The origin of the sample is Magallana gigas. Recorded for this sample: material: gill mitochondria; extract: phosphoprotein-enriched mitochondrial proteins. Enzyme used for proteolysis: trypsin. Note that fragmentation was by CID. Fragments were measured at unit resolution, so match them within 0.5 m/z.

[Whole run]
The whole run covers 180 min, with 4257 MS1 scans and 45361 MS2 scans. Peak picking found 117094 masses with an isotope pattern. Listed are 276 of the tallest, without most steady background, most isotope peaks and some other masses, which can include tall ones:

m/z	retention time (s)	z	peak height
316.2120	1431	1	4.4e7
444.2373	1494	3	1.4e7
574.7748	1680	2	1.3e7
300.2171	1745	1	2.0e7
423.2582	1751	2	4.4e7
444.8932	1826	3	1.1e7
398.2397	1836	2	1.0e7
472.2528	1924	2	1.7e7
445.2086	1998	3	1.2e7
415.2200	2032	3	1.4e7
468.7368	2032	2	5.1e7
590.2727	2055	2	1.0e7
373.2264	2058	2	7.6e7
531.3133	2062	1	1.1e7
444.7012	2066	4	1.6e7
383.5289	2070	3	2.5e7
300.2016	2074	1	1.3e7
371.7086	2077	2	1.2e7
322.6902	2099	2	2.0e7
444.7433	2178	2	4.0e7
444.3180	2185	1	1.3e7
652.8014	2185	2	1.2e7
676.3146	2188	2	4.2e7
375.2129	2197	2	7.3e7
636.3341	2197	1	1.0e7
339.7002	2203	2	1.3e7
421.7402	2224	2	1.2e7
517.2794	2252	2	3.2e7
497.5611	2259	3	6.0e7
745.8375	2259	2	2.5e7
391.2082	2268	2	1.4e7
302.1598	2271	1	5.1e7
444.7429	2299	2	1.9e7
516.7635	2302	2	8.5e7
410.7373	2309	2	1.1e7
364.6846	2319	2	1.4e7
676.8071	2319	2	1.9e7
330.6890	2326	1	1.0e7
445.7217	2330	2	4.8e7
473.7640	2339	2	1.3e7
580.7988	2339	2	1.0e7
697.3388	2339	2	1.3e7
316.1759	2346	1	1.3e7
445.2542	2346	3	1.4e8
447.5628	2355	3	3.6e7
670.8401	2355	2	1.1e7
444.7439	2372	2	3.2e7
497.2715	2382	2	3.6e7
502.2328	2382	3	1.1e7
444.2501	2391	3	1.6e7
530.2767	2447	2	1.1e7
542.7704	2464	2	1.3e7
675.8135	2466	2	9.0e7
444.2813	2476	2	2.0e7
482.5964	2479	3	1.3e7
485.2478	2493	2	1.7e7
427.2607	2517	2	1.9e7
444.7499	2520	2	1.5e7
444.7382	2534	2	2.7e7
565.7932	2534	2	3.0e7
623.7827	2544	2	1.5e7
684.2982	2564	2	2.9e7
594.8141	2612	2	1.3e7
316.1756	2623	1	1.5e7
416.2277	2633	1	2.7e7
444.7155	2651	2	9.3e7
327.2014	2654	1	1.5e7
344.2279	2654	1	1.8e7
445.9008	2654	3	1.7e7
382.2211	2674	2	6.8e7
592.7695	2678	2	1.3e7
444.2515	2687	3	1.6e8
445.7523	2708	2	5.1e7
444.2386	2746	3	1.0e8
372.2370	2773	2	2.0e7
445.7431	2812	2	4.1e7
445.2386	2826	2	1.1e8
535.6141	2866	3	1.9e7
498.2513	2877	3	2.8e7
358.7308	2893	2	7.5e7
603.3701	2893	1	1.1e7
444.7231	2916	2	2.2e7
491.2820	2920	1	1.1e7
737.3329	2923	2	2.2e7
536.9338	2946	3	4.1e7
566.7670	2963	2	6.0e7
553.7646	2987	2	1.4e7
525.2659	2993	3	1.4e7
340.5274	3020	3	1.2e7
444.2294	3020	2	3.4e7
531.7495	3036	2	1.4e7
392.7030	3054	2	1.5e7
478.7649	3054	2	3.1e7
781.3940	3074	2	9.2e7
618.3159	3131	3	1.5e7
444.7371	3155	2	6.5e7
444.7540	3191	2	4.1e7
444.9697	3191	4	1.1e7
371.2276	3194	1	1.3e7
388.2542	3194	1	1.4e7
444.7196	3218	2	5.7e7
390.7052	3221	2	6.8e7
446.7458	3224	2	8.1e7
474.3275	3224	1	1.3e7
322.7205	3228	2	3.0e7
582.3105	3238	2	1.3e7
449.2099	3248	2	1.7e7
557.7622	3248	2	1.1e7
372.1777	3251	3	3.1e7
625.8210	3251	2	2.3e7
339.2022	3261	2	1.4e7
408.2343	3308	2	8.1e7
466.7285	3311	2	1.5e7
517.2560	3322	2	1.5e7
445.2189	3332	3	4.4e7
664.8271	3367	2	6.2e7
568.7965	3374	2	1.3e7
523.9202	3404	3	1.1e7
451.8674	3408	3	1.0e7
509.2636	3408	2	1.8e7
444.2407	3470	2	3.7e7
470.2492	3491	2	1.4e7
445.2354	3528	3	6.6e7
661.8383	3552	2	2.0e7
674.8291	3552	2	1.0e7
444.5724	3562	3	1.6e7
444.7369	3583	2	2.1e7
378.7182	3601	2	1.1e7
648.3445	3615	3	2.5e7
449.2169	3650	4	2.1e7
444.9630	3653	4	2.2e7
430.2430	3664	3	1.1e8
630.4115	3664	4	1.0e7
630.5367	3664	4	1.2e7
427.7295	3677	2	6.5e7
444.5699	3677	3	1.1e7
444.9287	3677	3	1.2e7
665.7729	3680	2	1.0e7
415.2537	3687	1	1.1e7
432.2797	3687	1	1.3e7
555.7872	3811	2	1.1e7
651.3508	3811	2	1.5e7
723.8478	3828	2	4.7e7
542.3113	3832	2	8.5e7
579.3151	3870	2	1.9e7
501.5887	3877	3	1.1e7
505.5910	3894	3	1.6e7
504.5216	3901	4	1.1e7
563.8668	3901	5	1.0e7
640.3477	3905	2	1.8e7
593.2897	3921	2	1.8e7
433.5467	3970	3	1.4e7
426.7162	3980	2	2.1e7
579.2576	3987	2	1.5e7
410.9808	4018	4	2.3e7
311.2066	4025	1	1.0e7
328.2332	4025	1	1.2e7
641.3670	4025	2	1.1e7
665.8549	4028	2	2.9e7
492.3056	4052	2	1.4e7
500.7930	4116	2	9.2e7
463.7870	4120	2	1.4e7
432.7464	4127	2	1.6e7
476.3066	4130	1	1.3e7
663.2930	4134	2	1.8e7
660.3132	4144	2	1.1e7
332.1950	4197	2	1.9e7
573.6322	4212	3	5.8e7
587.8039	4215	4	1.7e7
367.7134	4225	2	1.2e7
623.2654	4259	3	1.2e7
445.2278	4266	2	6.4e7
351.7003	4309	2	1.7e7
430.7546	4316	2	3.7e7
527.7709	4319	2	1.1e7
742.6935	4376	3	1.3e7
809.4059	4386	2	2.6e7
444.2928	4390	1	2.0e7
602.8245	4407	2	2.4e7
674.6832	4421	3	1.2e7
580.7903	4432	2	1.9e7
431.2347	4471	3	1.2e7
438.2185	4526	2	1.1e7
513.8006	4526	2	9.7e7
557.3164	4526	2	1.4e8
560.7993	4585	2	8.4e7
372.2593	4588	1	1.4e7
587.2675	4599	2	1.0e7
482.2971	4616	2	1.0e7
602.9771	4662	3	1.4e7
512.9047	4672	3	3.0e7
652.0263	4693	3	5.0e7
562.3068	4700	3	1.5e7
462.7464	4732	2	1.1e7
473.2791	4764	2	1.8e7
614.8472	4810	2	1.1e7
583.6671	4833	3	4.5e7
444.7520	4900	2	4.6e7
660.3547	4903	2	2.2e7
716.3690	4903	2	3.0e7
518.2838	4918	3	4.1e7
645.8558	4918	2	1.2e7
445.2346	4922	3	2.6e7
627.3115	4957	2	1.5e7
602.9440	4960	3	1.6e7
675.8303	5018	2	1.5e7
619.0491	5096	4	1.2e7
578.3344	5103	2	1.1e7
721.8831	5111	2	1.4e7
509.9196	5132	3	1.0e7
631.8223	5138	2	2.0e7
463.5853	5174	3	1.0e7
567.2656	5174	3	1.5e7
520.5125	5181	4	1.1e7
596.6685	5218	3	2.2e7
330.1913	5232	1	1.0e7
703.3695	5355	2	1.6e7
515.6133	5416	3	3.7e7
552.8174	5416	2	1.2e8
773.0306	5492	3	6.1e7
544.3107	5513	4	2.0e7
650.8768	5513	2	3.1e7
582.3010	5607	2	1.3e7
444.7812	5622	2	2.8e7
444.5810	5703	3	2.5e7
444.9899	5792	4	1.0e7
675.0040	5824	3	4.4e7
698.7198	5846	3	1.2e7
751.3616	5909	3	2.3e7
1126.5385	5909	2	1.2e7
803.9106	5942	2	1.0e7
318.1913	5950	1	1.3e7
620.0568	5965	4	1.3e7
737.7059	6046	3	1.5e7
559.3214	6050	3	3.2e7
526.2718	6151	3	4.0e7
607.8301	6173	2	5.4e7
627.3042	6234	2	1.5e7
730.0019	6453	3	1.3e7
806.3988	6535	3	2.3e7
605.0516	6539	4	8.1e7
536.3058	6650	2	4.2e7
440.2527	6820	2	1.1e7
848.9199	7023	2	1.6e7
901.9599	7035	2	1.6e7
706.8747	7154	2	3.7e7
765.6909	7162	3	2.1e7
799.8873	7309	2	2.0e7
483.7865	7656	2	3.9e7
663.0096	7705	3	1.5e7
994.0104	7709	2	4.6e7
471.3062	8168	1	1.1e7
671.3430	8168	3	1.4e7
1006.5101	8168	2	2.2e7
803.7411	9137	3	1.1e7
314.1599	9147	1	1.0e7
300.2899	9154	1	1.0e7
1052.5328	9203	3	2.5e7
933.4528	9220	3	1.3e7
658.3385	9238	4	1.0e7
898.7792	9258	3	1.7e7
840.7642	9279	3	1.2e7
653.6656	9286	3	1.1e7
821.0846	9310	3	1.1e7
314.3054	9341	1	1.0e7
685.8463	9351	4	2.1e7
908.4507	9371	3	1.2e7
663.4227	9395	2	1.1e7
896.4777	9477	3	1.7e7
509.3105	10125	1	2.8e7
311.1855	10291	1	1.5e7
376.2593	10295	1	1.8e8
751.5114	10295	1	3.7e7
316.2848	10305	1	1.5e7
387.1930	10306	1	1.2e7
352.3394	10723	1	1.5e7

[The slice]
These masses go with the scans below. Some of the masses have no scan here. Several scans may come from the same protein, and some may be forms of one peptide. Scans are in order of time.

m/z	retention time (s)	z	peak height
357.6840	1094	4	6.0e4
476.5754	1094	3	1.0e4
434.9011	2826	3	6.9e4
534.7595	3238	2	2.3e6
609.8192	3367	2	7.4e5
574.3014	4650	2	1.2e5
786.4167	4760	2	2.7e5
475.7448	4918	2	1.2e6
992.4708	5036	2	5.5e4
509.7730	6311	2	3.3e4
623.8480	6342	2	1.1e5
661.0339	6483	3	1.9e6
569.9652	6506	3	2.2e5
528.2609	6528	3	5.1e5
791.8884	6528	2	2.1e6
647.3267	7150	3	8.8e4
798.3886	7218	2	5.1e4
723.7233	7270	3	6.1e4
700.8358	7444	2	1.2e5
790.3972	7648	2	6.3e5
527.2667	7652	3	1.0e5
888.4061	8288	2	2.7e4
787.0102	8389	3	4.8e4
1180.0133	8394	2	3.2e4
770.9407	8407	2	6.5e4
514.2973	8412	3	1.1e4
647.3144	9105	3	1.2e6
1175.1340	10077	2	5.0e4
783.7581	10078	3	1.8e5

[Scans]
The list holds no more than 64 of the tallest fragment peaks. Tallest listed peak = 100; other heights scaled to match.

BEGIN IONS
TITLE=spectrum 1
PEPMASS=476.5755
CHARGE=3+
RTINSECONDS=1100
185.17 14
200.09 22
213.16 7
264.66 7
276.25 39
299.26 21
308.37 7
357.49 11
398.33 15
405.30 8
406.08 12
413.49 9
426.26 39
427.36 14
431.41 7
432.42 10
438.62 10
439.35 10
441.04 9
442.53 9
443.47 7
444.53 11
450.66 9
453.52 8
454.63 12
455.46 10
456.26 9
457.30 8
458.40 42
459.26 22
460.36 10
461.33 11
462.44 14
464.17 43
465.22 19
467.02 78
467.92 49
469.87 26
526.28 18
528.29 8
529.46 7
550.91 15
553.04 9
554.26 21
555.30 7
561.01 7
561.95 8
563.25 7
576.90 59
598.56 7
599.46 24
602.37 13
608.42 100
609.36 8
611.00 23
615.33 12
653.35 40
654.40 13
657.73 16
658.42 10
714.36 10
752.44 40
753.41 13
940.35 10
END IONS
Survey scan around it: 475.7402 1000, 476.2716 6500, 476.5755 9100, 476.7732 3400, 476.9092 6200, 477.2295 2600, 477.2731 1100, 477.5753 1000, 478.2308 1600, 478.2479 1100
Leading candidate: LVDKEEVSHDTR (0.99)
Protein: NADH-cytochrome b5 reductase (A0A8W8MU76, Magallana gigas)
Ion assignments: y(10)++ = 608.42; b(10)++ = 576.90; y(2)+ = 276.25; y(11)++ = 657.73; y(9)++ = 550.91; b(7)-H2O++ = 398.33; a(2)+ = 185.17; y(5)+ = 615.33; y(10)+++ = 406.08; y(6)++ or b(6)++ = 357.49; b(4)-NH3+ or y(11)+++ = 439.35; y(6)+ or b(6)+ = 714.36; b(8)++ = 450.66; y(4)+ = 528.29; y(5)++ = 308.37; y(4)++ = 264.66; b(2)+ = 213.16

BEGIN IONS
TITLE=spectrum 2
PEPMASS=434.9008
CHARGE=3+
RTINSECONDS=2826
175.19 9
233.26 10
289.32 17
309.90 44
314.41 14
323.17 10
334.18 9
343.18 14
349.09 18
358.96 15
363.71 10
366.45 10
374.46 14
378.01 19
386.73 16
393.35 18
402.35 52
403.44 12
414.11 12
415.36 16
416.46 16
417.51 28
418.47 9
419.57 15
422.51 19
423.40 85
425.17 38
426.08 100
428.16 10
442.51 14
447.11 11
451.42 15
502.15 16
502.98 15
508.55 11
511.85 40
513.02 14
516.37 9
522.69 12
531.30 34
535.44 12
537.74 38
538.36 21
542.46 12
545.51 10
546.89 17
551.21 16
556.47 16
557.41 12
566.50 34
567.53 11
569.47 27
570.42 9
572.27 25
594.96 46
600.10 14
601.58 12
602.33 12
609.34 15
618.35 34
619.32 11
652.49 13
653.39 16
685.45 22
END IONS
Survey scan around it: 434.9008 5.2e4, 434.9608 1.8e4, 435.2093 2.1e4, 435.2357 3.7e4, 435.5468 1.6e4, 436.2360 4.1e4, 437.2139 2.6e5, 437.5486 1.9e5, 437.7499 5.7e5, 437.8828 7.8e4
Leading candidate: unidentified

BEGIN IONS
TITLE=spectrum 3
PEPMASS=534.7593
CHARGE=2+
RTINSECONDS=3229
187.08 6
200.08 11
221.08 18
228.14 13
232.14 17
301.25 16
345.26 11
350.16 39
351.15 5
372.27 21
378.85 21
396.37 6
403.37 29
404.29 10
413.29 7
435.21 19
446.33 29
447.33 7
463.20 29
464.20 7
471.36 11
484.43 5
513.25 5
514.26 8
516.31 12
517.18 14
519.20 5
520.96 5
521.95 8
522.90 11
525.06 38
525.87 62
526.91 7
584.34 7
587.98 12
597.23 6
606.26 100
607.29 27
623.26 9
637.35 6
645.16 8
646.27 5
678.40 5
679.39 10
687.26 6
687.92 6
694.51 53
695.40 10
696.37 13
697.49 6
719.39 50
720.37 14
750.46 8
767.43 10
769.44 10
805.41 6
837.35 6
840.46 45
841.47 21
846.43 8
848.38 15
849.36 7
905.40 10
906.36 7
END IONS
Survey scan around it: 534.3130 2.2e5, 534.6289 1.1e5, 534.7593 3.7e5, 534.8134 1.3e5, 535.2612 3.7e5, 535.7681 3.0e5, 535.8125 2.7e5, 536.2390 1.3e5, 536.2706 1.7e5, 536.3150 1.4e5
Leading candidate: YGEIC[+57.0215]TIGR (0.99)
Protein: Uncharacterized protein (CGI_10024915, K1QW55, Magallana gigas)
Ion assignments: y(5)+ = 606.26; precursor-H2O++ = 525.87; y(6)+ = 719.39; b(3)+ = 350.16; y(4)+ = 446.33; b(4)+ = 463.20; y(5)+ M+1 = 607.29; a(4)+ = 435.21; b(2)+ = 221.08; y(2)+ = 232.14; y(7)+ = 848.38; y(6)+ M+1 = 720.37; y(3)+ = 345.26; y(8)+ = 905.40; b(5)+ = 623.26; y(8)+ M+1 = 906.36; y(4)+ M+1 = 447.33; y(7)+ M+1 = 849.36; b(4)+ M+1 = 464.20; b(7)+ = 837.35; b(3)+ M+1 = 351.15

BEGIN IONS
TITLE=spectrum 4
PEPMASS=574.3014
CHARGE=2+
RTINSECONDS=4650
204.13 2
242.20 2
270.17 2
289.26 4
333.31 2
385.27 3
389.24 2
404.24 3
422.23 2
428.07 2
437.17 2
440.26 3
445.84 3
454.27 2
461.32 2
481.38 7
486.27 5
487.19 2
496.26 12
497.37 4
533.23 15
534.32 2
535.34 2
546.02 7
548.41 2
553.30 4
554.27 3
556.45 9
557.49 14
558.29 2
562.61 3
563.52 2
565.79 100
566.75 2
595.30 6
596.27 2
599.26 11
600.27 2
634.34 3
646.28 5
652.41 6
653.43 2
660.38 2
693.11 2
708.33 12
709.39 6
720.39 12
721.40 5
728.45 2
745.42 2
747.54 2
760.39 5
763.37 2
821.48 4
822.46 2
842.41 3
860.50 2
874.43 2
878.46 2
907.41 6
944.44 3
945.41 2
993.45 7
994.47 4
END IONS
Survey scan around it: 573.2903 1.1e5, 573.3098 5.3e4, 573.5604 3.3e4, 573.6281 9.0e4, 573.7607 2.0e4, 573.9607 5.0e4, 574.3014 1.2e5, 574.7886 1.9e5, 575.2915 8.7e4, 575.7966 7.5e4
Leading candidate: GPN[+0.9840]GLLVYEGK (0.99)
Protein: NADH-cytochrome b5 reductase (A0A8W8MU76, Magallana gigas)
Ion assignments: precursor-H2O++ = 565.79; y(4)+ = 496.26; y(6)+ = 708.33; y(9)+ = 993.45; y(5)+ = 595.30; y(6)+ M+1 = 709.39; b(7)+ = 652.41; b(6)+ = 553.30; y(9)+ M+1 = 994.47; y(7)+ = 821.48; b(5)+ = 440.26; b(9)+ = 944.44; b(7)-H2O+ = 634.34; y(5)+ M+1 = 596.27; b(6)-H2O+ = 535.34; a(3)+ = 242.20; y(8)-H2O+ = 860.50; y(7)+ M+1 = 822.46; b(5)-H2O+ = 422.23; y(8)+ = 878.46; b(7)+ M+1 = 653.43; b(9)+ M+1 = 945.41; y(2)+ = 204.13

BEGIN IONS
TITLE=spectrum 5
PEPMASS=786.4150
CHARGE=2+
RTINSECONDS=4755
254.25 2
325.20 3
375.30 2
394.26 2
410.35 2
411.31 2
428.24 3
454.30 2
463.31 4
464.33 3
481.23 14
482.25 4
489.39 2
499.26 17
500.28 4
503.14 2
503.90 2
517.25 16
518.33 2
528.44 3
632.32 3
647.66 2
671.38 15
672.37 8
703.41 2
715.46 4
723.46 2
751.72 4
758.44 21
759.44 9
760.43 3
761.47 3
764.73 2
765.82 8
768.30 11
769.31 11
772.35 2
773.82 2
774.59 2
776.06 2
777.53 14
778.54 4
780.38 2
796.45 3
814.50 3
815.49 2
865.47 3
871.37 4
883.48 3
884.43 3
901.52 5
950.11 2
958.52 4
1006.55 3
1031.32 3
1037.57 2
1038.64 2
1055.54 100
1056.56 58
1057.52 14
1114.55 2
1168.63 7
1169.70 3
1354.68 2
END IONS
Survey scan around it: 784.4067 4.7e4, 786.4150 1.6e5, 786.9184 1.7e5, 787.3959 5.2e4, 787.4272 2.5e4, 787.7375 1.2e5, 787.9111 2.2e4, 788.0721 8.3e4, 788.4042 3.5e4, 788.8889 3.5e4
Leading candidate: AASSSLPSLSPAQLDK (0.99)
Protein: PCI domain-containing protein (A0A8W8JZD0, Magallana gigas)
Ion assignments: y(10)+ = 1055.54; y(10)+ M+1 = 1056.56; y(7)+ = 758.44; b(6)-H2O+ = 499.26; b(6)+ = 517.25; y(6)+ = 671.38; precursor-H2O++ = 777.53; y(7)+ M+1 = 759.44; y(6)+ M+1 = 672.37; y(11)+ = 1168.63; b(10)+ = 901.52; y(14)++ = 715.46; y(9)+ = 958.52; b(9)+ = 814.50; b(10)-H2O+ = 883.48; b(9)-H2O+ = 796.45; y(10)++ = 528.44; y(4)+ = 503.14; y(3)+ = 375.30; y(10)-NH3+ = 1038.64; b(9)+ M+1 = 815.49; a(6)+ = 489.39; b(6)+ M+1 = 518.33; y(10)-H2O+ = 1037.57

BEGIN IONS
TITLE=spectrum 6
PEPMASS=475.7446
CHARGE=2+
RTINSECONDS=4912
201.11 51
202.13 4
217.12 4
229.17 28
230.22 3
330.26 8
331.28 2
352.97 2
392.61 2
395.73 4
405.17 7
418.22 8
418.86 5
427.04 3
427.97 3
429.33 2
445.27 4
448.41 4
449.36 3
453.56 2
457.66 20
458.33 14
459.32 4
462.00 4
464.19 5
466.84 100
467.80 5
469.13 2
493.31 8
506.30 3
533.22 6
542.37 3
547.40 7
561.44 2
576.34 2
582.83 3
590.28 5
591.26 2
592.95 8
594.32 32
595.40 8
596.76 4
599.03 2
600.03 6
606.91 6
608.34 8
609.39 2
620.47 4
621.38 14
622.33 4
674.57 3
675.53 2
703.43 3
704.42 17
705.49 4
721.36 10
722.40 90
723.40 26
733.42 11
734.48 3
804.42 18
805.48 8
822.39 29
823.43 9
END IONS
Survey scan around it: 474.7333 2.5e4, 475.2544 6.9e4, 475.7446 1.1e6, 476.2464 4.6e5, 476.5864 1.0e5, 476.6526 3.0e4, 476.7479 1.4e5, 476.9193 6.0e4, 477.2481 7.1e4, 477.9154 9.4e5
Leading candidate: LESYDPVK (0.60)
Protein: CLIP-associating protein 1 (CGI_10009104, K1QCK4, Magallana gigas), if the peptide is right
Ion assignments: precursor-H2O++ = 466.84; y(2)-NH3+ = 229.17; b(7)+ = 804.42; y(4)+ = 458.33; y(5)+ = 621.38; b(3)+ = 330.26; b(5)+ = 608.34; b(4)+ = 493.31; b(7)+ M+1 = 805.48; b(5)-H2O+ = 590.28; y(5)+ M+1 = 622.33; y(4)+ M+1 = 459.32; b(5)+ M+1 = 609.39; b(5)-H2O+ M+1 = 591.26

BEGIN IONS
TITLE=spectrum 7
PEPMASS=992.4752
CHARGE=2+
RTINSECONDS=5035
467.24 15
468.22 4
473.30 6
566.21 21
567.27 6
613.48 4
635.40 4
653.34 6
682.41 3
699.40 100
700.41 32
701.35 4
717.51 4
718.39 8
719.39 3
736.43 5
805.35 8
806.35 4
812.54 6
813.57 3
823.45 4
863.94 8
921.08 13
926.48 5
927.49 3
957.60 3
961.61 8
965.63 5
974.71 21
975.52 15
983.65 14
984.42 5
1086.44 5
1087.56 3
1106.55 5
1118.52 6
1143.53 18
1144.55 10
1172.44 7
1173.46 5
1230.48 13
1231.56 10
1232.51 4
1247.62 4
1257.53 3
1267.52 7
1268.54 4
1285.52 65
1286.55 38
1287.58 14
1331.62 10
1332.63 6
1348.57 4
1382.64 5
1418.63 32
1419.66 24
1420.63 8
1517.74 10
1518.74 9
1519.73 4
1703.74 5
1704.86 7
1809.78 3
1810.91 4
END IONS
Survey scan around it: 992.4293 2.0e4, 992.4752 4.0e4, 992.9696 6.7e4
Leading candidate: [+42.0106]-THWVSTSGC[+57.0215]NIPENAIR (0.99)
Protein: Natterin-3 (A0A8W8MXF1, Magallana gigas)
Ion assignments: y(6)+ = 699.40; b(11)+ = 1285.52; b(11)+ M+1 = 1286.55; y(6)+ M+1 = 700.41; y(13)+ = 1418.63; y(13)+ M+1 = 1419.66; b(4)+ = 566.21; y(10)+ = 1143.53; b(3)+ = 467.24; precursor-H2O++ = 983.65; y(11)+ = 1230.48; y(16)++ = 921.08; y(10)+ M+1 = 1144.55; y(14)+ = 1517.74; y(11)+ M+1 = 1231.56; y(12)+ = 1331.62; y(14)+ M+1 = 1518.74; b(11)-H2O+ = 1267.52; b(10)+ = 1172.44; b(5)+ = 653.34; y(4)+ = 473.30; y(12)+ M+1 = 1332.63; b(4)+ M+1 = 567.27; y(7)+ = 812.54; y(9)+ = 1086.44; b(6)-H2O+ = 736.43; y(8)+ = 926.48; y(15)+ = 1703.74; b(10)+ M+1 = 1173.46; b(12)+ = 1382.64; b(3)+ M+1 = 468.22; b(7)-H2O+ = 823.45; b(5)-H2O+ = 635.40; b(16)+ M+1 = 1810.91; y(8)+ M+1 = 927.49; a(11)+ = 1257.53; y(7)+ M+1 = 813.57; y(9)+ M+1 = 1087.56; b(16)+ = 1809.78; y(6)-NH3+ = 682.41

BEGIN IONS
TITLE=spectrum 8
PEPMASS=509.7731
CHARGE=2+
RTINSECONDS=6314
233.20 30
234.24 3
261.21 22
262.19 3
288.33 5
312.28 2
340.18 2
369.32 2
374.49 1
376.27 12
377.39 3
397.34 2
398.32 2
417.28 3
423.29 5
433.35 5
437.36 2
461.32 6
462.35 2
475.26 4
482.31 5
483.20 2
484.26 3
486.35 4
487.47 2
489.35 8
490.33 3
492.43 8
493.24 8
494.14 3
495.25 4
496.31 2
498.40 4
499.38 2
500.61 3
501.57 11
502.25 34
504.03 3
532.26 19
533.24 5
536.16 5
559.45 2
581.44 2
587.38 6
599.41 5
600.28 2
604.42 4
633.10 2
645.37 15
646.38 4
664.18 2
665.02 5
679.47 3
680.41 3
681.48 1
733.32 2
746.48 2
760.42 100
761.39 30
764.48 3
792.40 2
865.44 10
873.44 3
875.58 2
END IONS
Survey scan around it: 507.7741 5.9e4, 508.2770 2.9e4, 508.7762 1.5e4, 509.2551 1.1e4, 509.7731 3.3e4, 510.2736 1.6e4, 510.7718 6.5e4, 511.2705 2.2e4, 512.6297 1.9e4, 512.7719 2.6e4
Leading candidate: unidentified

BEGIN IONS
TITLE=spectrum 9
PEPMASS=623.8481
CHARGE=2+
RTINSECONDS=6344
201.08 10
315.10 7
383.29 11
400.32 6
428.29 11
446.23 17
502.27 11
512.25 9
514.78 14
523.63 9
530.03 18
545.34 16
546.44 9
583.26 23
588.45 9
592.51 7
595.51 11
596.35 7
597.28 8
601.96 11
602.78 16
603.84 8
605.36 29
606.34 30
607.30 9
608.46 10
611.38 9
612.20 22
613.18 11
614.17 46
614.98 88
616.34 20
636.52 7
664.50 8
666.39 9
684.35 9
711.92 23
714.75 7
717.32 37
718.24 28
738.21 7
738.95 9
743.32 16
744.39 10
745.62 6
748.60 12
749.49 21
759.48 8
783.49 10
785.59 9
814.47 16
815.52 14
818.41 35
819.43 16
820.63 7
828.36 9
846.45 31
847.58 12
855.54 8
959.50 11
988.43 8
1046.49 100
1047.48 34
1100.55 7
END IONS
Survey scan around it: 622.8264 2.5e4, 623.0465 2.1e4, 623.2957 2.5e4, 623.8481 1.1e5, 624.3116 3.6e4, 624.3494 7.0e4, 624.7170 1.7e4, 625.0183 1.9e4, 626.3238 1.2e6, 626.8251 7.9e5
Leading candidate: TVSLETAVDALK (0.99)
Protein: Enoyl reductase (ER) domain-containing protein (A0A8W8J4F8, Magallana gigas)
Ion assignments: y(10)+ = 1046.49; precursor-H2O++ = 614.98; y(7)+ = 717.32; y(10)+ M+1 = 1047.48; y(8)+ = 846.45; y(6)+ = 616.34; y(4)+ = 446.23; y(5)+ = 545.34; y(8)+ M+1 = 847.58; b(4)-H2O+ = 383.29; y(9)+ = 959.50; a(5)+ = 502.27; b(8)-H2O+ = 783.49; b(2)+ = 201.08; b(5)-H2O+ = 512.25; b(7)-H2O+ = 684.35; b(11)+ = 1100.55

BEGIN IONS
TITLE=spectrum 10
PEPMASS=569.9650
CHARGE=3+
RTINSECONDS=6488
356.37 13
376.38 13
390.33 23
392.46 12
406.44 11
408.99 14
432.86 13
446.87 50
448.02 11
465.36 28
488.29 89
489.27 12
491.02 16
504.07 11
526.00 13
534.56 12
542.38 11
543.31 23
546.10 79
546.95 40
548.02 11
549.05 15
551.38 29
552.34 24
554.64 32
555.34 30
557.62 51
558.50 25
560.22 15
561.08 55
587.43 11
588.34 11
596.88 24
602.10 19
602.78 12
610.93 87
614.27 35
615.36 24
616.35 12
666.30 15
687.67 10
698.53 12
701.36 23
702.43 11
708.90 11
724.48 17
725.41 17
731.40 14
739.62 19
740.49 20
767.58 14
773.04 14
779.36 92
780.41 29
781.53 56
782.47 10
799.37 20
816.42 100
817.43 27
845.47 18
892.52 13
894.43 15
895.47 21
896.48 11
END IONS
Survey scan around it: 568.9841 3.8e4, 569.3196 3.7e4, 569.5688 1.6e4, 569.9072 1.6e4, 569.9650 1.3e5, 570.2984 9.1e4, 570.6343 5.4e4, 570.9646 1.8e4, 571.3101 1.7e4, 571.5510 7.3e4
Leading candidate: KMYENLIDNVPMLK (0.99)
Protein: cAMP-dependent protein kinase type II regulatory subunit (A0A8W8LJR9, Magallana gigas)
Ion assignments: y(7)+ = 816.42; b(6)+ = 779.36; y(4)+ = 488.29; b(10)++ = 610.93; b(13)++ = 781.53; b(9)++ = 561.08; b(7)++ = 446.87; b(6)+ M+1 = 780.41; y(8)++ = 465.36; y(7)+ M+1 = 817.43; b(6)++ = 390.33; y(6)+ = 701.36; b(5)+ = 666.30; y(7)++ = 408.99; b(7)+ = 892.52; y(4)+ M+1 = 489.27; y(6)+ M+1 = 702.43; y(5)+ = 587.43

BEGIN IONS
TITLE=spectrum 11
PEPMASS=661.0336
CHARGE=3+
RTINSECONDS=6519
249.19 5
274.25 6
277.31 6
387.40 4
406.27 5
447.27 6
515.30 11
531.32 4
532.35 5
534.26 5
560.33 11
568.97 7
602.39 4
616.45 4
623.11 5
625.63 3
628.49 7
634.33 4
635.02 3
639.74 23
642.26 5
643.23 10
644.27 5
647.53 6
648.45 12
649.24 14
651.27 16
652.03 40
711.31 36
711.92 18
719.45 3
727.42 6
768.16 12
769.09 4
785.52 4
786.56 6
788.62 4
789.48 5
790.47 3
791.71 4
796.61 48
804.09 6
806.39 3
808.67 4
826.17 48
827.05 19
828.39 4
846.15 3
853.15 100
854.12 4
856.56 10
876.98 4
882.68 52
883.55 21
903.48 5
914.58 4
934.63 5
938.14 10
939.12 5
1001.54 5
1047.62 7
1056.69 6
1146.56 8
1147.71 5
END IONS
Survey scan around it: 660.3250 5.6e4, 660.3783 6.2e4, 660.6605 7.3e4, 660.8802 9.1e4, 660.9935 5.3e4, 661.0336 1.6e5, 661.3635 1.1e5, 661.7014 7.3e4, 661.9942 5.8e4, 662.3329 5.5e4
Leading candidate: not identified

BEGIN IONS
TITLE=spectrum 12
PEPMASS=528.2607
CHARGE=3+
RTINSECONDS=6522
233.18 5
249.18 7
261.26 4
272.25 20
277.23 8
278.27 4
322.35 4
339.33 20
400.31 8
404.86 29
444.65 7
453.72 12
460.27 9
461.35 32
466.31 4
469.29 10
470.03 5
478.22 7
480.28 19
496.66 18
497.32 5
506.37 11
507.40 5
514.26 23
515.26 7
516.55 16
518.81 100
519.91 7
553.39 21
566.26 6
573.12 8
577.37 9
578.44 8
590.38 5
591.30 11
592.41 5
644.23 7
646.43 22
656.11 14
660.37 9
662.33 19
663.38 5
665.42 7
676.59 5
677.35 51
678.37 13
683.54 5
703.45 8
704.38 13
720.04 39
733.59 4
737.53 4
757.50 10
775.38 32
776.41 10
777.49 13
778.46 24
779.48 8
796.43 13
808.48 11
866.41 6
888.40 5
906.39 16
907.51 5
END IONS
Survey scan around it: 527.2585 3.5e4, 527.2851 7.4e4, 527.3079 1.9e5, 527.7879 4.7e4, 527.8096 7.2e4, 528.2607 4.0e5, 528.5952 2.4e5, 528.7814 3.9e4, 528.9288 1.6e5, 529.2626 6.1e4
Leading candidate: GSFGELALMYNQPR (0.99)
Protein: cAMP-dependent protein kinase type II regulatory subunit (A0A8W8LJR9, Magallana gigas)
Ion assignments: y(5)+ = 677.35; y(12)++ = 720.04; y(7)++ = 461.35; b(8)+ = 775.38; y(6)++ = 404.86; y(4)+ = 514.26; y(11)++ = 646.43; y(9)++ = 553.39; y(2)+ = 272.25; y(5)++ = 339.33; b(7)+ = 662.33; y(8)++ = 496.66; b(9)+ = 906.39; y(5)+ M+1 = 678.37; b(9)++ = 453.72; y(6)+ = 808.48; b(6)+ = 591.30; b(8)+ M+1 = 776.41; b(5)-H2O+ = 460.27; y(5)-NH3+ = 660.37; y(3)+ = 400.31; y(4)+ M+1 = 515.26; b(5)+ = 478.22; b(7)+ M+1 = 663.38; b(9)+ M+1 = 907.51; b(9)-H2O+ = 888.40

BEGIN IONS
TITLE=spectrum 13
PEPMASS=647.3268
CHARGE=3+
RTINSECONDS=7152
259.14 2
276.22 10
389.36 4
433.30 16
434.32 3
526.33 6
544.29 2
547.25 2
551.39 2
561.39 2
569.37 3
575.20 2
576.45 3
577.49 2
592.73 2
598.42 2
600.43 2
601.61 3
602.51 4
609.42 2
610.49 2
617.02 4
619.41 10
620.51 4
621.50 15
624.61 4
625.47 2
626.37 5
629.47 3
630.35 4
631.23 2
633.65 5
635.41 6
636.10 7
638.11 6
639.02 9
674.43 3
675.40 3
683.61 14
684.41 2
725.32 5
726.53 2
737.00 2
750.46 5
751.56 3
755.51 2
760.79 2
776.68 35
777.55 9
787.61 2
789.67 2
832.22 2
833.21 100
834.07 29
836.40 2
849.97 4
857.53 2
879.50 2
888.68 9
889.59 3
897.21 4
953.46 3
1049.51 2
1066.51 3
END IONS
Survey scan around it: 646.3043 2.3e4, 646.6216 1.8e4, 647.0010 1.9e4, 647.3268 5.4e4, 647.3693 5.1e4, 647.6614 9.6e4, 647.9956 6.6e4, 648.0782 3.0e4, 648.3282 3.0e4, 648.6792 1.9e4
Leading candidate: FQLWYTIDRPTEGWK (0.99)
Protein: NADH-cytochrome b5 reductase (A0A8W8MU76, Magallana gigas)
Ion assignments: y(13)++ = 833.21; y(12)++ = 776.68; y(11)++ = 683.61; b(2)+ = 276.22; b(14)-H2O++ or y(14)-NH3++ = 888.68; b(3)+ = 389.36; b(2)-NH3+ = 259.14; y(9)++ = 551.39

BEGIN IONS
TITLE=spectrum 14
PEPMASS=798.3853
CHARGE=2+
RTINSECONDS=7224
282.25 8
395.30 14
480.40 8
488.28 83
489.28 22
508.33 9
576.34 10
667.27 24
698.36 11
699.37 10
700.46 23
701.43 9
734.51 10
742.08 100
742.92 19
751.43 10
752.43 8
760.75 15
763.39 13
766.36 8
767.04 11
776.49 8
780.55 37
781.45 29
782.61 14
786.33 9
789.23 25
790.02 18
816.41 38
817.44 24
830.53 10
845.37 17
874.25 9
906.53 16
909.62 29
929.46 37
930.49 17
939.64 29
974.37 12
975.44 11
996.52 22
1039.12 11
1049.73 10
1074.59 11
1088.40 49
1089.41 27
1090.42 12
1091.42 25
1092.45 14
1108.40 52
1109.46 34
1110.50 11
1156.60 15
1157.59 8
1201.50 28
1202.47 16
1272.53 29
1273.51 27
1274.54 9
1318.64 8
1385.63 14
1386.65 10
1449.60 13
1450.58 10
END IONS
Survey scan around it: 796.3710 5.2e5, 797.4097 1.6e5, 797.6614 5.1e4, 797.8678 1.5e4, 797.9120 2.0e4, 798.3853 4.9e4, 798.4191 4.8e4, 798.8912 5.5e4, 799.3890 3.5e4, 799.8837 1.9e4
Relative to scan 10, this peptide measures about 112.12 Da lighter. Shared peaks include scan 10's y(4)+, y(6)+ and y(7)+. Shifted by that mass: scan 10's b(6)+ to 667.27 (b(5)+ here).
Leading candidate: M[+15.9949]YENLIDNVPMLK (0.90)
Protein: cAMP-dependent protein kinase type II regulatory subunit (A0A8W8LJR9, Magallana gigas)
Ion assignments: y(4)+ = 488.28; b(9)+ = 1108.40; y(7)+ = 816.41; y(8)+ = 929.46; b(9)+ M+1 = 1109.46; b(9)-NH3+ = 1091.42; y(7)+ M+1 = 817.44; b(5)+ = 667.27; y(4)+ M+1 = 489.28; y(8)+ M+1 = 930.49; y(10)+ = 1156.60; b(9)-NH3+ M+1 = 1092.45; b(12)+ = 1449.60; b(6)-NH3+ = 763.39; b(12)+ M+1 = 1450.58; y(6)+ = 701.43; b(11)-H2O+ = 1318.64; y(10)+ M+1 = 1157.59

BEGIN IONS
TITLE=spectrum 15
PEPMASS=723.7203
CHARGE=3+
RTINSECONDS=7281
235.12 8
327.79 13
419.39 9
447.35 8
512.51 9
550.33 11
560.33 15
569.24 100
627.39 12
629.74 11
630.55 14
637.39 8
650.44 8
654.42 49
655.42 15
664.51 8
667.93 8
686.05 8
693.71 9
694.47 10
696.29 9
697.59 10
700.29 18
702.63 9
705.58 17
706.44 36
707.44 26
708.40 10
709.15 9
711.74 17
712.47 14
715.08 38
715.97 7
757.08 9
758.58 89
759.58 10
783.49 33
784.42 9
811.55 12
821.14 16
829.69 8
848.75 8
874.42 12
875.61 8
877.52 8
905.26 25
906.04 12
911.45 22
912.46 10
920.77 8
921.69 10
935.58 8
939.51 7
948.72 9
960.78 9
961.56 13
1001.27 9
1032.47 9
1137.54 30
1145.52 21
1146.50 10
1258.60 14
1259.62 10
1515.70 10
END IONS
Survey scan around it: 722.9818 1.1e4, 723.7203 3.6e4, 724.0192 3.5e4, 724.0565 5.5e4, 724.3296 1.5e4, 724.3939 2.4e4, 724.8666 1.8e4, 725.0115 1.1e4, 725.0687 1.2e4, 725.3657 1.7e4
Leading candidate: LYVADLQNDIIQEPPVSVR (0.90)
Protein: Ubiquitin carboxyl-terminal hydrolase 47 (CGI_10004725, K1PB73, Magallana gigas)
Ion assignments: y(10)++ = 569.24; b(13)++ = 758.58; y(6)+ = 654.42; y(7)+ = 783.49; y(10)+ = 1137.54; b(16)++ = 905.26; y(8)+ = 911.45; b(10)+ = 1145.52; y(6)+ M+1 = 655.42; y(10)-H2O++ = 560.33; b(11)+ = 1258.60; y(6)++ = 327.79; b(11)++ = 629.74; y(8)+ M+1 = 912.46; b(10)+ M+1 = 1146.50; b(13)+ = 1515.70; b(11)+ M+1 = 1259.62; b(17)++ = 948.72; b(12)++ = 693.71; y(7)+ M+1 = 784.42; b(9)+ = 1032.47; b(4)+ = 447.35; y(6)-NH3+ = 637.39; b(17)-H2O++ = 939.51

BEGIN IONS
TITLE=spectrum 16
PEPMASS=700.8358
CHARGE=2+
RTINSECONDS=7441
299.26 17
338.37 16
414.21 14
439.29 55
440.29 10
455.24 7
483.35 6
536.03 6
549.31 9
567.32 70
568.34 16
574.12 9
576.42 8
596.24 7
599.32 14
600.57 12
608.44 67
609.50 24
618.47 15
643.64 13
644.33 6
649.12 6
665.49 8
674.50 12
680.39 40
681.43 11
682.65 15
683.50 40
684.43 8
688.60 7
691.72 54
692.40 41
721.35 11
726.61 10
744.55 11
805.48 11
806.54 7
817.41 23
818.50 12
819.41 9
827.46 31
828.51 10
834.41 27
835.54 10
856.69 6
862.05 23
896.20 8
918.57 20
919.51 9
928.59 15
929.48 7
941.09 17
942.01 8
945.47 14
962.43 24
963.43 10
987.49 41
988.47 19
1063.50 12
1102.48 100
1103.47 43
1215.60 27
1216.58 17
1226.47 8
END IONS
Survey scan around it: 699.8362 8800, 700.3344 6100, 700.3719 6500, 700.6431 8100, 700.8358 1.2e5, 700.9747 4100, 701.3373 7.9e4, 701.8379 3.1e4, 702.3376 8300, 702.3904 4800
Leading candidate: NALDC[+57.0215]FLQTYR (0.99)
Protein: Mitochondrial ornithine transporter 1 (A0A8W8MQB9, Magallana gigas)
Ion assignments: y(8)+ = 1102.48; y(4)+ = 567.32; y(9)++ = 608.44; y(3)+ = 439.29; precursor-H2O++ = 691.72; y(8)+ M+1 = 1103.47; y(7)+ = 987.49; y(5)+ = 680.39; y(6)+ = 827.46; b(7)+ = 834.41; y(9)+ = 1215.60; b(8)+ = 962.43; b(7)-NH3+ = 817.41; y(7)+ M+1 = 988.47; y(9)+ M+1 = 1216.58; b(3)+ = 299.26; y(4)+ M+1 = 568.34; b(8)-NH3+ = 945.47; b(4)+ = 414.21; b(9)+ = 1063.50; b(7)-NH3+ M+1 = 818.50; y(5)+ M+1 = 681.43; b(6)+ = 721.35; y(6)+ M+1 = 828.51; b(7)+ M+1 = 835.54; b(8)+ M+1 = 963.43; y(3)+ M+1 = 440.29; y(4)-H2O+ = 549.31; b(5)+ = 574.12; b(10)+ = 1226.47

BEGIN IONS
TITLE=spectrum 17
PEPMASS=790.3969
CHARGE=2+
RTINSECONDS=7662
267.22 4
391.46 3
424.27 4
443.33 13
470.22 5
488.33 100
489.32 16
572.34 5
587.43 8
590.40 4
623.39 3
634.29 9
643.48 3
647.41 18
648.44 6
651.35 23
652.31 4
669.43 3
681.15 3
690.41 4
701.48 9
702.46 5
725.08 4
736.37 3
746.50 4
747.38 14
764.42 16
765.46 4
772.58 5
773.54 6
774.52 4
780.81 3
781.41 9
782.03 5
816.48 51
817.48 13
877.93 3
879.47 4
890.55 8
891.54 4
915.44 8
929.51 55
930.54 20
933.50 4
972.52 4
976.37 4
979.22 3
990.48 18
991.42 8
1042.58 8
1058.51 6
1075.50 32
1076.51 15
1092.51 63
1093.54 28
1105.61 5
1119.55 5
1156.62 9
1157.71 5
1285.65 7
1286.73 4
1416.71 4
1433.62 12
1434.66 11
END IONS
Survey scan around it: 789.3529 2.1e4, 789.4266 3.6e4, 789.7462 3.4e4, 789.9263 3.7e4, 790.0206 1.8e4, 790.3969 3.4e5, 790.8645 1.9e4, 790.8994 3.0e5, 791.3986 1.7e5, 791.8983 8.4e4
Relative to scan 14, this peptide measures about 15.98 Da lighter. The peaks in common include that scan's y(4)+, y(6)+, y(7)+, y(8)+ and y(10)+. Moved by the same mass: scan 14's b(5)+ to 651.35, b(9)+ to 1092.51, b(12)+ to 1433.62.
Leading candidate: MYENLIDNVPMLK (0.99)
Protein: cAMP-dependent protein kinase type II regulatory subunit (A0A8W8LJR9, Magallana gigas)
Ion assignments: y(4)+ = 488.33; b(9)+ = 1092.51; y(8)+ = 929.51; y(7)+ = 816.48; b(9)-NH3+ = 1075.50; b(9)+ M+1 = 1093.54; b(5)+ = 651.35; y(8)+ M+1 = 930.54; b(6)+ = 764.42; y(4)+ M+1 = 489.32; b(9)-NH3+ M+1 = 1076.51; b(6)-NH3+ = 747.38; y(7)+ M+1 = 817.48; b(12)+ = 1433.62; b(12)+ M+1 = 1434.66; y(10)+ = 1156.62; b(5)-NH3+ = 634.29; precursor-H2O++ = 781.41; y(6)+ = 701.48; y(5)+ = 587.43; y(9)+ = 1042.58; y(11)+ = 1285.65; y(10)+ M+1 = 1157.71; y(4)-H2O+ = 470.22; b(6)-H2O+ = 746.50; a(2)+ = 267.22; b(5)+ M+1 = 652.31; y(12)++ = 725.08; b(12)-NH3+ = 1416.71; b(6)+ M+1 = 765.46; b(7)+ = 879.47; y(11)+ M+1 = 1286.73; b(8)-NH3+ = 976.37; b(3)+ = 424.27; y(11)++ = 643.48; a(5)+ = 623.39; a(6)+ = 736.37

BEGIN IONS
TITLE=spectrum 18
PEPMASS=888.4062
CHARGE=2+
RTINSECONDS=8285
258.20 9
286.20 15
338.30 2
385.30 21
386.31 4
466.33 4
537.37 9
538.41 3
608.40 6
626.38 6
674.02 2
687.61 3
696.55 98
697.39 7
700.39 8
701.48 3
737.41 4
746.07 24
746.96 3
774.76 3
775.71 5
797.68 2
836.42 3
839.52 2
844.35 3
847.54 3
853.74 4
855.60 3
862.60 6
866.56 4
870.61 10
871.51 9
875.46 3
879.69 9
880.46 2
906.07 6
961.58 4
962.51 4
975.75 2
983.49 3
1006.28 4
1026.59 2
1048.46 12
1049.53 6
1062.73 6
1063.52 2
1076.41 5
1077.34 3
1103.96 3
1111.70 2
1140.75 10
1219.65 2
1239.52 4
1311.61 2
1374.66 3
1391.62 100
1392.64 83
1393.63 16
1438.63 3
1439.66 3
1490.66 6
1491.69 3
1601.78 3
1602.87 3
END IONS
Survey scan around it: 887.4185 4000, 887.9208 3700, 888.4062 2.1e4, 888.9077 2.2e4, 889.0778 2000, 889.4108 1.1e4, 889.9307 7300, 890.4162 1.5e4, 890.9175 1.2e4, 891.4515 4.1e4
Leading candidate: unknown

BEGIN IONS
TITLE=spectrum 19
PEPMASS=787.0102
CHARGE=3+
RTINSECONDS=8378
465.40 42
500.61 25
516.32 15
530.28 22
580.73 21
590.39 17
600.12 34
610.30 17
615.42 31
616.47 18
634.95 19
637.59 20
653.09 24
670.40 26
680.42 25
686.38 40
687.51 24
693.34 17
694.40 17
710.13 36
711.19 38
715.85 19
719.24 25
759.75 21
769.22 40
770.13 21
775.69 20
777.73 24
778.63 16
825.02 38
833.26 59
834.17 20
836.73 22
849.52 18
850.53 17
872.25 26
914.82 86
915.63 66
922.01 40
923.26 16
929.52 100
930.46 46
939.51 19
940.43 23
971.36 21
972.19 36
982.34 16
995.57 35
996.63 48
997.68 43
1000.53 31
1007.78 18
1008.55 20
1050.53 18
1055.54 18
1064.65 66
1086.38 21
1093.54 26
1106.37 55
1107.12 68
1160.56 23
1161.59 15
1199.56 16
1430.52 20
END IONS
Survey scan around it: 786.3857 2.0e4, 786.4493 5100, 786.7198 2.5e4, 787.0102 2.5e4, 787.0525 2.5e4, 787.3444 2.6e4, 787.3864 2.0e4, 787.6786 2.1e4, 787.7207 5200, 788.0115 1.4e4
Leading candidate: NC[+57.0215]YGDTPDYLC[+57.0215]APIENMLGR (0.90)
Protein: Uncharacterized protein (CGI_10024915, K1QW55, Magallana gigas)
Ion assignments: y(8)+ = 929.52; b(18)++ = 1064.65; y(8)+ M+1 = 930.46; y(8)++ = 465.40; y(14)++ = 825.02; b(6)+ = 711.19; b(10)++ = 600.12; y(9)+ = 1000.53; y(6)+ or y(12)++ = 719.24; b(11)++ = 680.42; y(10)+ = 1160.56; b(9)+ = 1086.38; y(10)++ = 580.73; y(11)++ = 637.59; b(12)+ = 1430.52; b(12)++ = 715.85; b(17)++ = 1007.78; b(18)-H2O++ = 1055.54; b(5)+ = 610.30; y(5)+ = 590.39; b(8)+ = 923.26; b(10)+ = 1199.56; y(10)+ M+1 = 1161.59

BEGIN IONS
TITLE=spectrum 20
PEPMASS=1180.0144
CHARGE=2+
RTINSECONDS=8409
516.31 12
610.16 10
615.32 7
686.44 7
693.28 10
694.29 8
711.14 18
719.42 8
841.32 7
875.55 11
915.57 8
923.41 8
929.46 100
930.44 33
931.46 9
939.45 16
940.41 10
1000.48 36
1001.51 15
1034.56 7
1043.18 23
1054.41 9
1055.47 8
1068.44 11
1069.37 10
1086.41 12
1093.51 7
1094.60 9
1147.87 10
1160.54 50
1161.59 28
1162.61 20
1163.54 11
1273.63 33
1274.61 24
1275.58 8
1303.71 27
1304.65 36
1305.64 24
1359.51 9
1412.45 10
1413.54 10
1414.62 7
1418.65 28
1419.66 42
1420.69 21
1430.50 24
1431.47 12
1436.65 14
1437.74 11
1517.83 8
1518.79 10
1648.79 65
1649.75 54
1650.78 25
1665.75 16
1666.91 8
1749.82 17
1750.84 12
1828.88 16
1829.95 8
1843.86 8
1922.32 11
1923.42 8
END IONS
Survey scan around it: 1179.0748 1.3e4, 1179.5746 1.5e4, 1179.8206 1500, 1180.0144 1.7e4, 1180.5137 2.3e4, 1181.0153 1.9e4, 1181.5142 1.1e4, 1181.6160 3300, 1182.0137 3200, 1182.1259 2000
Same neutral mass as scan 19, in a different charge state. Recurring here: that scan's b(5)+, b(6)+, b(8)+, b(9)+, b(12)+, y(8)+, y(9)+ and y(10)+.
Leading candidate: NC[+57.0215]YGDTPDYLC[+57.0215]APIENMLGR (0.99)
Protein: Uncharacterized protein (CGI_10024915, K1QW55, Magallana gigas)
Ion assignments: y(8)+ = 929.46; y(14)+ = 1648.79; y(14)+ M+1 = 1649.75; y(10)+ = 1160.54; y(12)-NH3+ = 1419.66; y(9)+ = 1000.48; y(8)+ M+1 = 930.44; y(11)+ = 1273.63; y(10)+ M+1 = 1161.59; y(12)-H2O+ = 1418.65; y(11)+ M+1 = 1274.61; b(12)+ = 1430.50; y(18)++ = 1043.18; y(12)-NH3+ M+1 = 1420.69; b(6)+ = 711.14; y(15)+ = 1749.82; y(9)+ M+1 = 1001.51; y(12)+ = 1436.65; b(9)+ = 1086.41; b(12)+ M+1 = 1431.47; y(15)+ M+1 = 1750.84; y(15)++ = 875.55; b(9)-H2O+ = 1068.44; y(12)+ M+1 = 1437.74; b(12)-NH3+ = 1413.54; b(5)+ = 610.16; b(12)-H2O+ = 1412.45; b(6)-H2O+ = 693.28; b(11)+ = 1359.51; y(6)+ = 719.42; b(8)+ = 923.41; b(12)-NH3+ M+1 = 1414.62

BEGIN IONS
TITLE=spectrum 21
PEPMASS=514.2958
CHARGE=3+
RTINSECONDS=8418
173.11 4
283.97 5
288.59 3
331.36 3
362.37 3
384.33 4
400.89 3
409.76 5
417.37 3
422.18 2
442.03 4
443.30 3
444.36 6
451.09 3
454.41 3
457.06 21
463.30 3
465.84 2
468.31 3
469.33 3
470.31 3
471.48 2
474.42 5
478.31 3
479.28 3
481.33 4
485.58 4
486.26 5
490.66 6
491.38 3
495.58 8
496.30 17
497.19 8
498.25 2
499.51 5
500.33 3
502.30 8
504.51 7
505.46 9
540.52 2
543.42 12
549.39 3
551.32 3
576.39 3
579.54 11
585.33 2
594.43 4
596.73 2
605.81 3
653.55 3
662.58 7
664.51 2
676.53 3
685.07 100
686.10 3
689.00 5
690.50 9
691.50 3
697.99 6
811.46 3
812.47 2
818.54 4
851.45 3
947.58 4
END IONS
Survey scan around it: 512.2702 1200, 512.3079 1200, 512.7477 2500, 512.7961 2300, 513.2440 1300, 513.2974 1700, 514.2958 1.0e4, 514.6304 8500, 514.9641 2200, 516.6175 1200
Leading candidate: ATPNPLEQFVLLAK (0.99)
Protein: PCI domain-containing protein (A0A8W8JZD0, Magallana gigas)
Ion assignments: y(12)++ = 685.07; y(5)+ = 543.42; y(10)++ = 579.54; y(6)+ = 690.50; y(4)+ = 444.36; y(8)++ = 474.42; y(7)++ = 409.76; y(7)+ = 818.54; y(8)+ = 947.58; b(2)+ = 173.11; b(6)+ = 594.43; b(5)+ = 481.33; b(4)+ = 384.33; b(5)-H2O+ = 463.30; b(6)-H2O+ = 576.39; b(8)+ = 851.45; y(6)+ M+1 = 691.50

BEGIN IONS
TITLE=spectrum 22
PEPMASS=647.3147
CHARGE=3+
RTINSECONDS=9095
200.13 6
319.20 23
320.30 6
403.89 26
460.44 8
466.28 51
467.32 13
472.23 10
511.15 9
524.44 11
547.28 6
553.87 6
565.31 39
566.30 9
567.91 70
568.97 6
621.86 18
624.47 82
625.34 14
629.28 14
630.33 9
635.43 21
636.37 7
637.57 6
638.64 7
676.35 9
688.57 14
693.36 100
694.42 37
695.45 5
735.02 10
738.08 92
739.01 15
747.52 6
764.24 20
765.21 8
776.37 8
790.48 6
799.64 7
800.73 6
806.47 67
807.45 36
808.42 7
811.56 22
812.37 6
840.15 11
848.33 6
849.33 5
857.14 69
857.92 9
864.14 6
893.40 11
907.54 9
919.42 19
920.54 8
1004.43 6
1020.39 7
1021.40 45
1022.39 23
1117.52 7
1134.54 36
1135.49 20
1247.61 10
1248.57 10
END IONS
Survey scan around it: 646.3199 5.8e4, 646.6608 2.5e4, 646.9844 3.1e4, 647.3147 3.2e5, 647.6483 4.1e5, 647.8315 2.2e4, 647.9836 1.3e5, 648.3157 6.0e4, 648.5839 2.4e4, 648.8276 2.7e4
Leading candidate: NIDEYEEQLIQVFGDK (0.99)
Protein: cAMP-dependent protein kinase type II regulatory subunit (A0A8W8LJR9, Magallana gigas)
Ion assignments: y(6)+ = 693.36; b(12)++ = 738.08; b(10)++ = 624.47; b(9)++ = 567.91; y(14)++ = 857.14; y(7)+ = 806.47; y(4)+ = 466.28; b(8)+ = 1021.40; y(5)+ = 565.31; y(6)+ M+1 = 694.42; y(7)+ M+1 = 807.45; b(9)+ = 1134.54; y(7)++ = 403.89; b(8)+ M+1 = 1022.39; y(3)+ = 319.20; b(13)++ = 811.56; b(5)+ = 635.43; b(6)+ = 764.24; b(9)+ M+1 = 1135.49; y(8)+ = 919.42; b(11)++ = 688.57; y(4)+ M+1 = 467.32; y(9)++ = 524.44; b(14)++ = 840.15; b(7)+ = 893.40; y(12)++ = 735.02; b(4)+ = 472.23; b(10)+ = 1247.61; b(10)+ M+1 = 1248.57; y(6)-NH3+ = 676.35; y(5)+ M+1 = 566.30; b(8)++ = 511.15; y(8)++ = 460.44; b(6)+ M+1 = 765.21; y(8)+ M+1 = 920.54; b(5)+ M+1 = 636.37; b(9)-NH3+ = 1117.52; y(13)++ = 799.64; a(2)+ = 200.13; b(8)-NH3+ = 1004.43; y(13)-H2O++ = 790.48; y(5)-H2O+ = 547.28

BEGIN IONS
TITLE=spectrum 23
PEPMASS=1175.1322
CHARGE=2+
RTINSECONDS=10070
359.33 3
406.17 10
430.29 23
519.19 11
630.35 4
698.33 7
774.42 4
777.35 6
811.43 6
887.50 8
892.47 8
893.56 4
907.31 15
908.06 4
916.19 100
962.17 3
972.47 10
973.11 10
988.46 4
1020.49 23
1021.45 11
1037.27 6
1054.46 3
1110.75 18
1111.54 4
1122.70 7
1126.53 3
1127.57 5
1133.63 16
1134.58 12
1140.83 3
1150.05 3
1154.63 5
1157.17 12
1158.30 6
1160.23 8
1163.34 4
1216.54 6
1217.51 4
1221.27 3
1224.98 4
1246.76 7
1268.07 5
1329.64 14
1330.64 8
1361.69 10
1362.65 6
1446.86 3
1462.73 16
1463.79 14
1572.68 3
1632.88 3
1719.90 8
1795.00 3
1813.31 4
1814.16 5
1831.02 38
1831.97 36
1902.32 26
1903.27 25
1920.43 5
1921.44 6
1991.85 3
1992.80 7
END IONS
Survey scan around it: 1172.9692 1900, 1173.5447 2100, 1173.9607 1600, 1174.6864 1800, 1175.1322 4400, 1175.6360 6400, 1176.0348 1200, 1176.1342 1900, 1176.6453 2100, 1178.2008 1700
Leading candidate: [+42.0106]-SFEIPTGLTDLLQDFTVAVLK (0.99)
Protein: cAMP-dependent protein kinase type II regulatory subunit (A0A8W8LJR9, Magallana gigas)
Ion assignments: y(17)++ = 916.19; y(17)+ = 1831.02; y(17)+ M+1 = 1831.97; y(4)+ = 430.29; y(9)+ = 1020.49; y(20)++ = 1110.75; y(10)+ = 1133.63; y(13)+ = 1462.73; b(12)+ = 1329.64; y(13)+ M+1 = 1463.79; y(10)+ M+1 = 1134.58; y(9)+ M+1 = 1021.45; b(4)+ = 519.19; y(12)+ = 1361.69; b(3)+ = 406.17; y(18)++ = 972.47; b(12)+ M+1 = 1330.64; y(8)+ = 892.47; b(15)+ = 1719.90; b(8)+ = 887.50; y(11)+ = 1246.76; y(12)+ M+1 = 1362.65; b(11)+ = 1216.54; y(19)++ = 1037.27; y(7)+ = 777.35; y(8)+ M+1 = 893.56; b(7)+ = 774.42; b(9)+ = 988.46; b(11)+ M+1 = 1217.51; y(6)+ = 630.35; b(14)+ = 1572.68; y(3)+ = 359.33; y(15)+ = 1632.88

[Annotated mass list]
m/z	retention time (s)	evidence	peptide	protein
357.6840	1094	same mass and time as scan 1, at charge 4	LVDKEEVSHDTR	NADH-cytochrome b5 reductase (A0A8W8MU76)
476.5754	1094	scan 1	LVDKEEVSHDTR	NADH-cytochrome b5 reductase (A0A8W8MU76)
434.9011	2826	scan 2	not assigned	-
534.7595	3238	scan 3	YGEIC[+57.0215]TIGR	Uncharacterized protein (K1QW55)
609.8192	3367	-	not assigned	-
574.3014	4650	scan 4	GPN[+0.9840]GLLVYEGK	NADH-cytochrome b5 reductase (A0A8W8MU76)
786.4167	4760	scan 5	AASSSLPSLSPAQLDK	PCI domain-containing protein (A0A8W8JZD0)
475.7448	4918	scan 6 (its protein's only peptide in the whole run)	LESYDPVK (uncertain)	CLIP-associating protein 1 (K1QCK4), if the peptide is right (rests on one peptide)
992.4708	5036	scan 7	[+42.0106]-THWVSTSGC[+57.0215]NIPENAIR	Natterin-3 (A0A8W8MXF1)
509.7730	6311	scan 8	not assigned	-
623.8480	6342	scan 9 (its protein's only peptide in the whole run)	TVSLETAVDALK	Enoyl reductase (ER) domain-containing protein (A0A8W8J4F8) (rests on one peptide)
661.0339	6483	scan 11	not assigned	-
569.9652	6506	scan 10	KMYENLIDNVPMLK	cAMP-dependent protein kinase type II regulatory subunit (A0A8W8LJR9)
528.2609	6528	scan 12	GSFGELALMYNQPR	cAMP-dependent protein kinase type II regulatory subunit (A0A8W8LJR9)
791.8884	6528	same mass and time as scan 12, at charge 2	GSFGELALMYNQPR	cAMP-dependent protein kinase type II regulatory subunit (A0A8W8LJR9)
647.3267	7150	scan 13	FQLWYTIDRPTEGWK	NADH-cytochrome b5 reductase (A0A8W8MU76)
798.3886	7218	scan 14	M[+15.9949]YENLIDNVPMLK	cAMP-dependent protein kinase type II regulatory subunit (A0A8W8LJR9)
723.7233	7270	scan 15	LYVADLQNDIIQEPPVSVR	Ubiquitin carboxyl-terminal hydrolase 47 (K1PB73)
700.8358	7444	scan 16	NALDC[+57.0215]FLQTYR	Mitochondrial ornithine transporter 1 (A0A8W8MQB9)
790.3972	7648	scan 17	MYENLIDNVPMLK	cAMP-dependent protein kinase type II regulatory subunit (A0A8W8LJR9)
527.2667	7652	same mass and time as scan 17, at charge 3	MYENLIDNVPMLK	cAMP-dependent protein kinase type II regulatory subunit (A0A8W8LJR9)
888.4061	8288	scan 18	not assigned	-
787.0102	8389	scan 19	NC[+57.0215]YGDTPDYLC[+57.0215]APIENMLGR	Uncharacterized protein (K1QW55)
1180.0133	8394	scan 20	NC[+57.0215]YGDTPDYLC[+57.0215]APIENMLGR	Uncharacterized protein (K1QW55)
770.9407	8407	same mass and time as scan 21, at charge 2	ATPNPLEQFVLLAK	PCI domain-containing protein (A0A8W8JZD0)
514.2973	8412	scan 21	ATPNPLEQFVLLAK	PCI domain-containing protein (A0A8W8JZD0)
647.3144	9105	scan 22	NIDEYEEQLIQVFGDK	cAMP-dependent protein kinase type II regulatory subunit (A0A8W8LJR9)
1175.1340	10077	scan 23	[+42.0106]-SFEIPTGLTDLLQDFTVAVLK	cAMP-dependent protein kinase type II regulatory subunit (A0A8W8LJR9)
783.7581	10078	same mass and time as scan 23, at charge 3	[+42.0106]-SFEIPTGLTDLLQDFTVAVLK	cAMP-dependent protein kinase type II regulatory subunit (A0A8W8LJR9)

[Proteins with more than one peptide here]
- Scans 1, 4 and 13: 3 peptides of NADH-cytochrome b5 reductase (A0A8W8MU76, Magallana gigas). These scans cover residues 53-64, 150-160 and 239-253 of its 307 residues.
- Scans 3, 19 and 20: 2 peptides of Uncharacterized protein (CGI_10024915, K1QW55, Magallana gigas). These scans cover residues 3-31 of its 160 residues.
- Scans 5 and 21: 2 peptides of PCI domain-containing protein (A0A8W8JZD0, Magallana gigas). These scans cover residues 5-18 and 78-93 of its 263 residues.
- Scans 10, 12, 14, 17, 22 and 23: 5 peptides of cAMP-dependent protein kinase type II regulatory subunit (A0A8W8LJR9, Magallana gigas). These scans cover residues 2-22, 192-205, 238-251 and 371-386 of its 393 residues.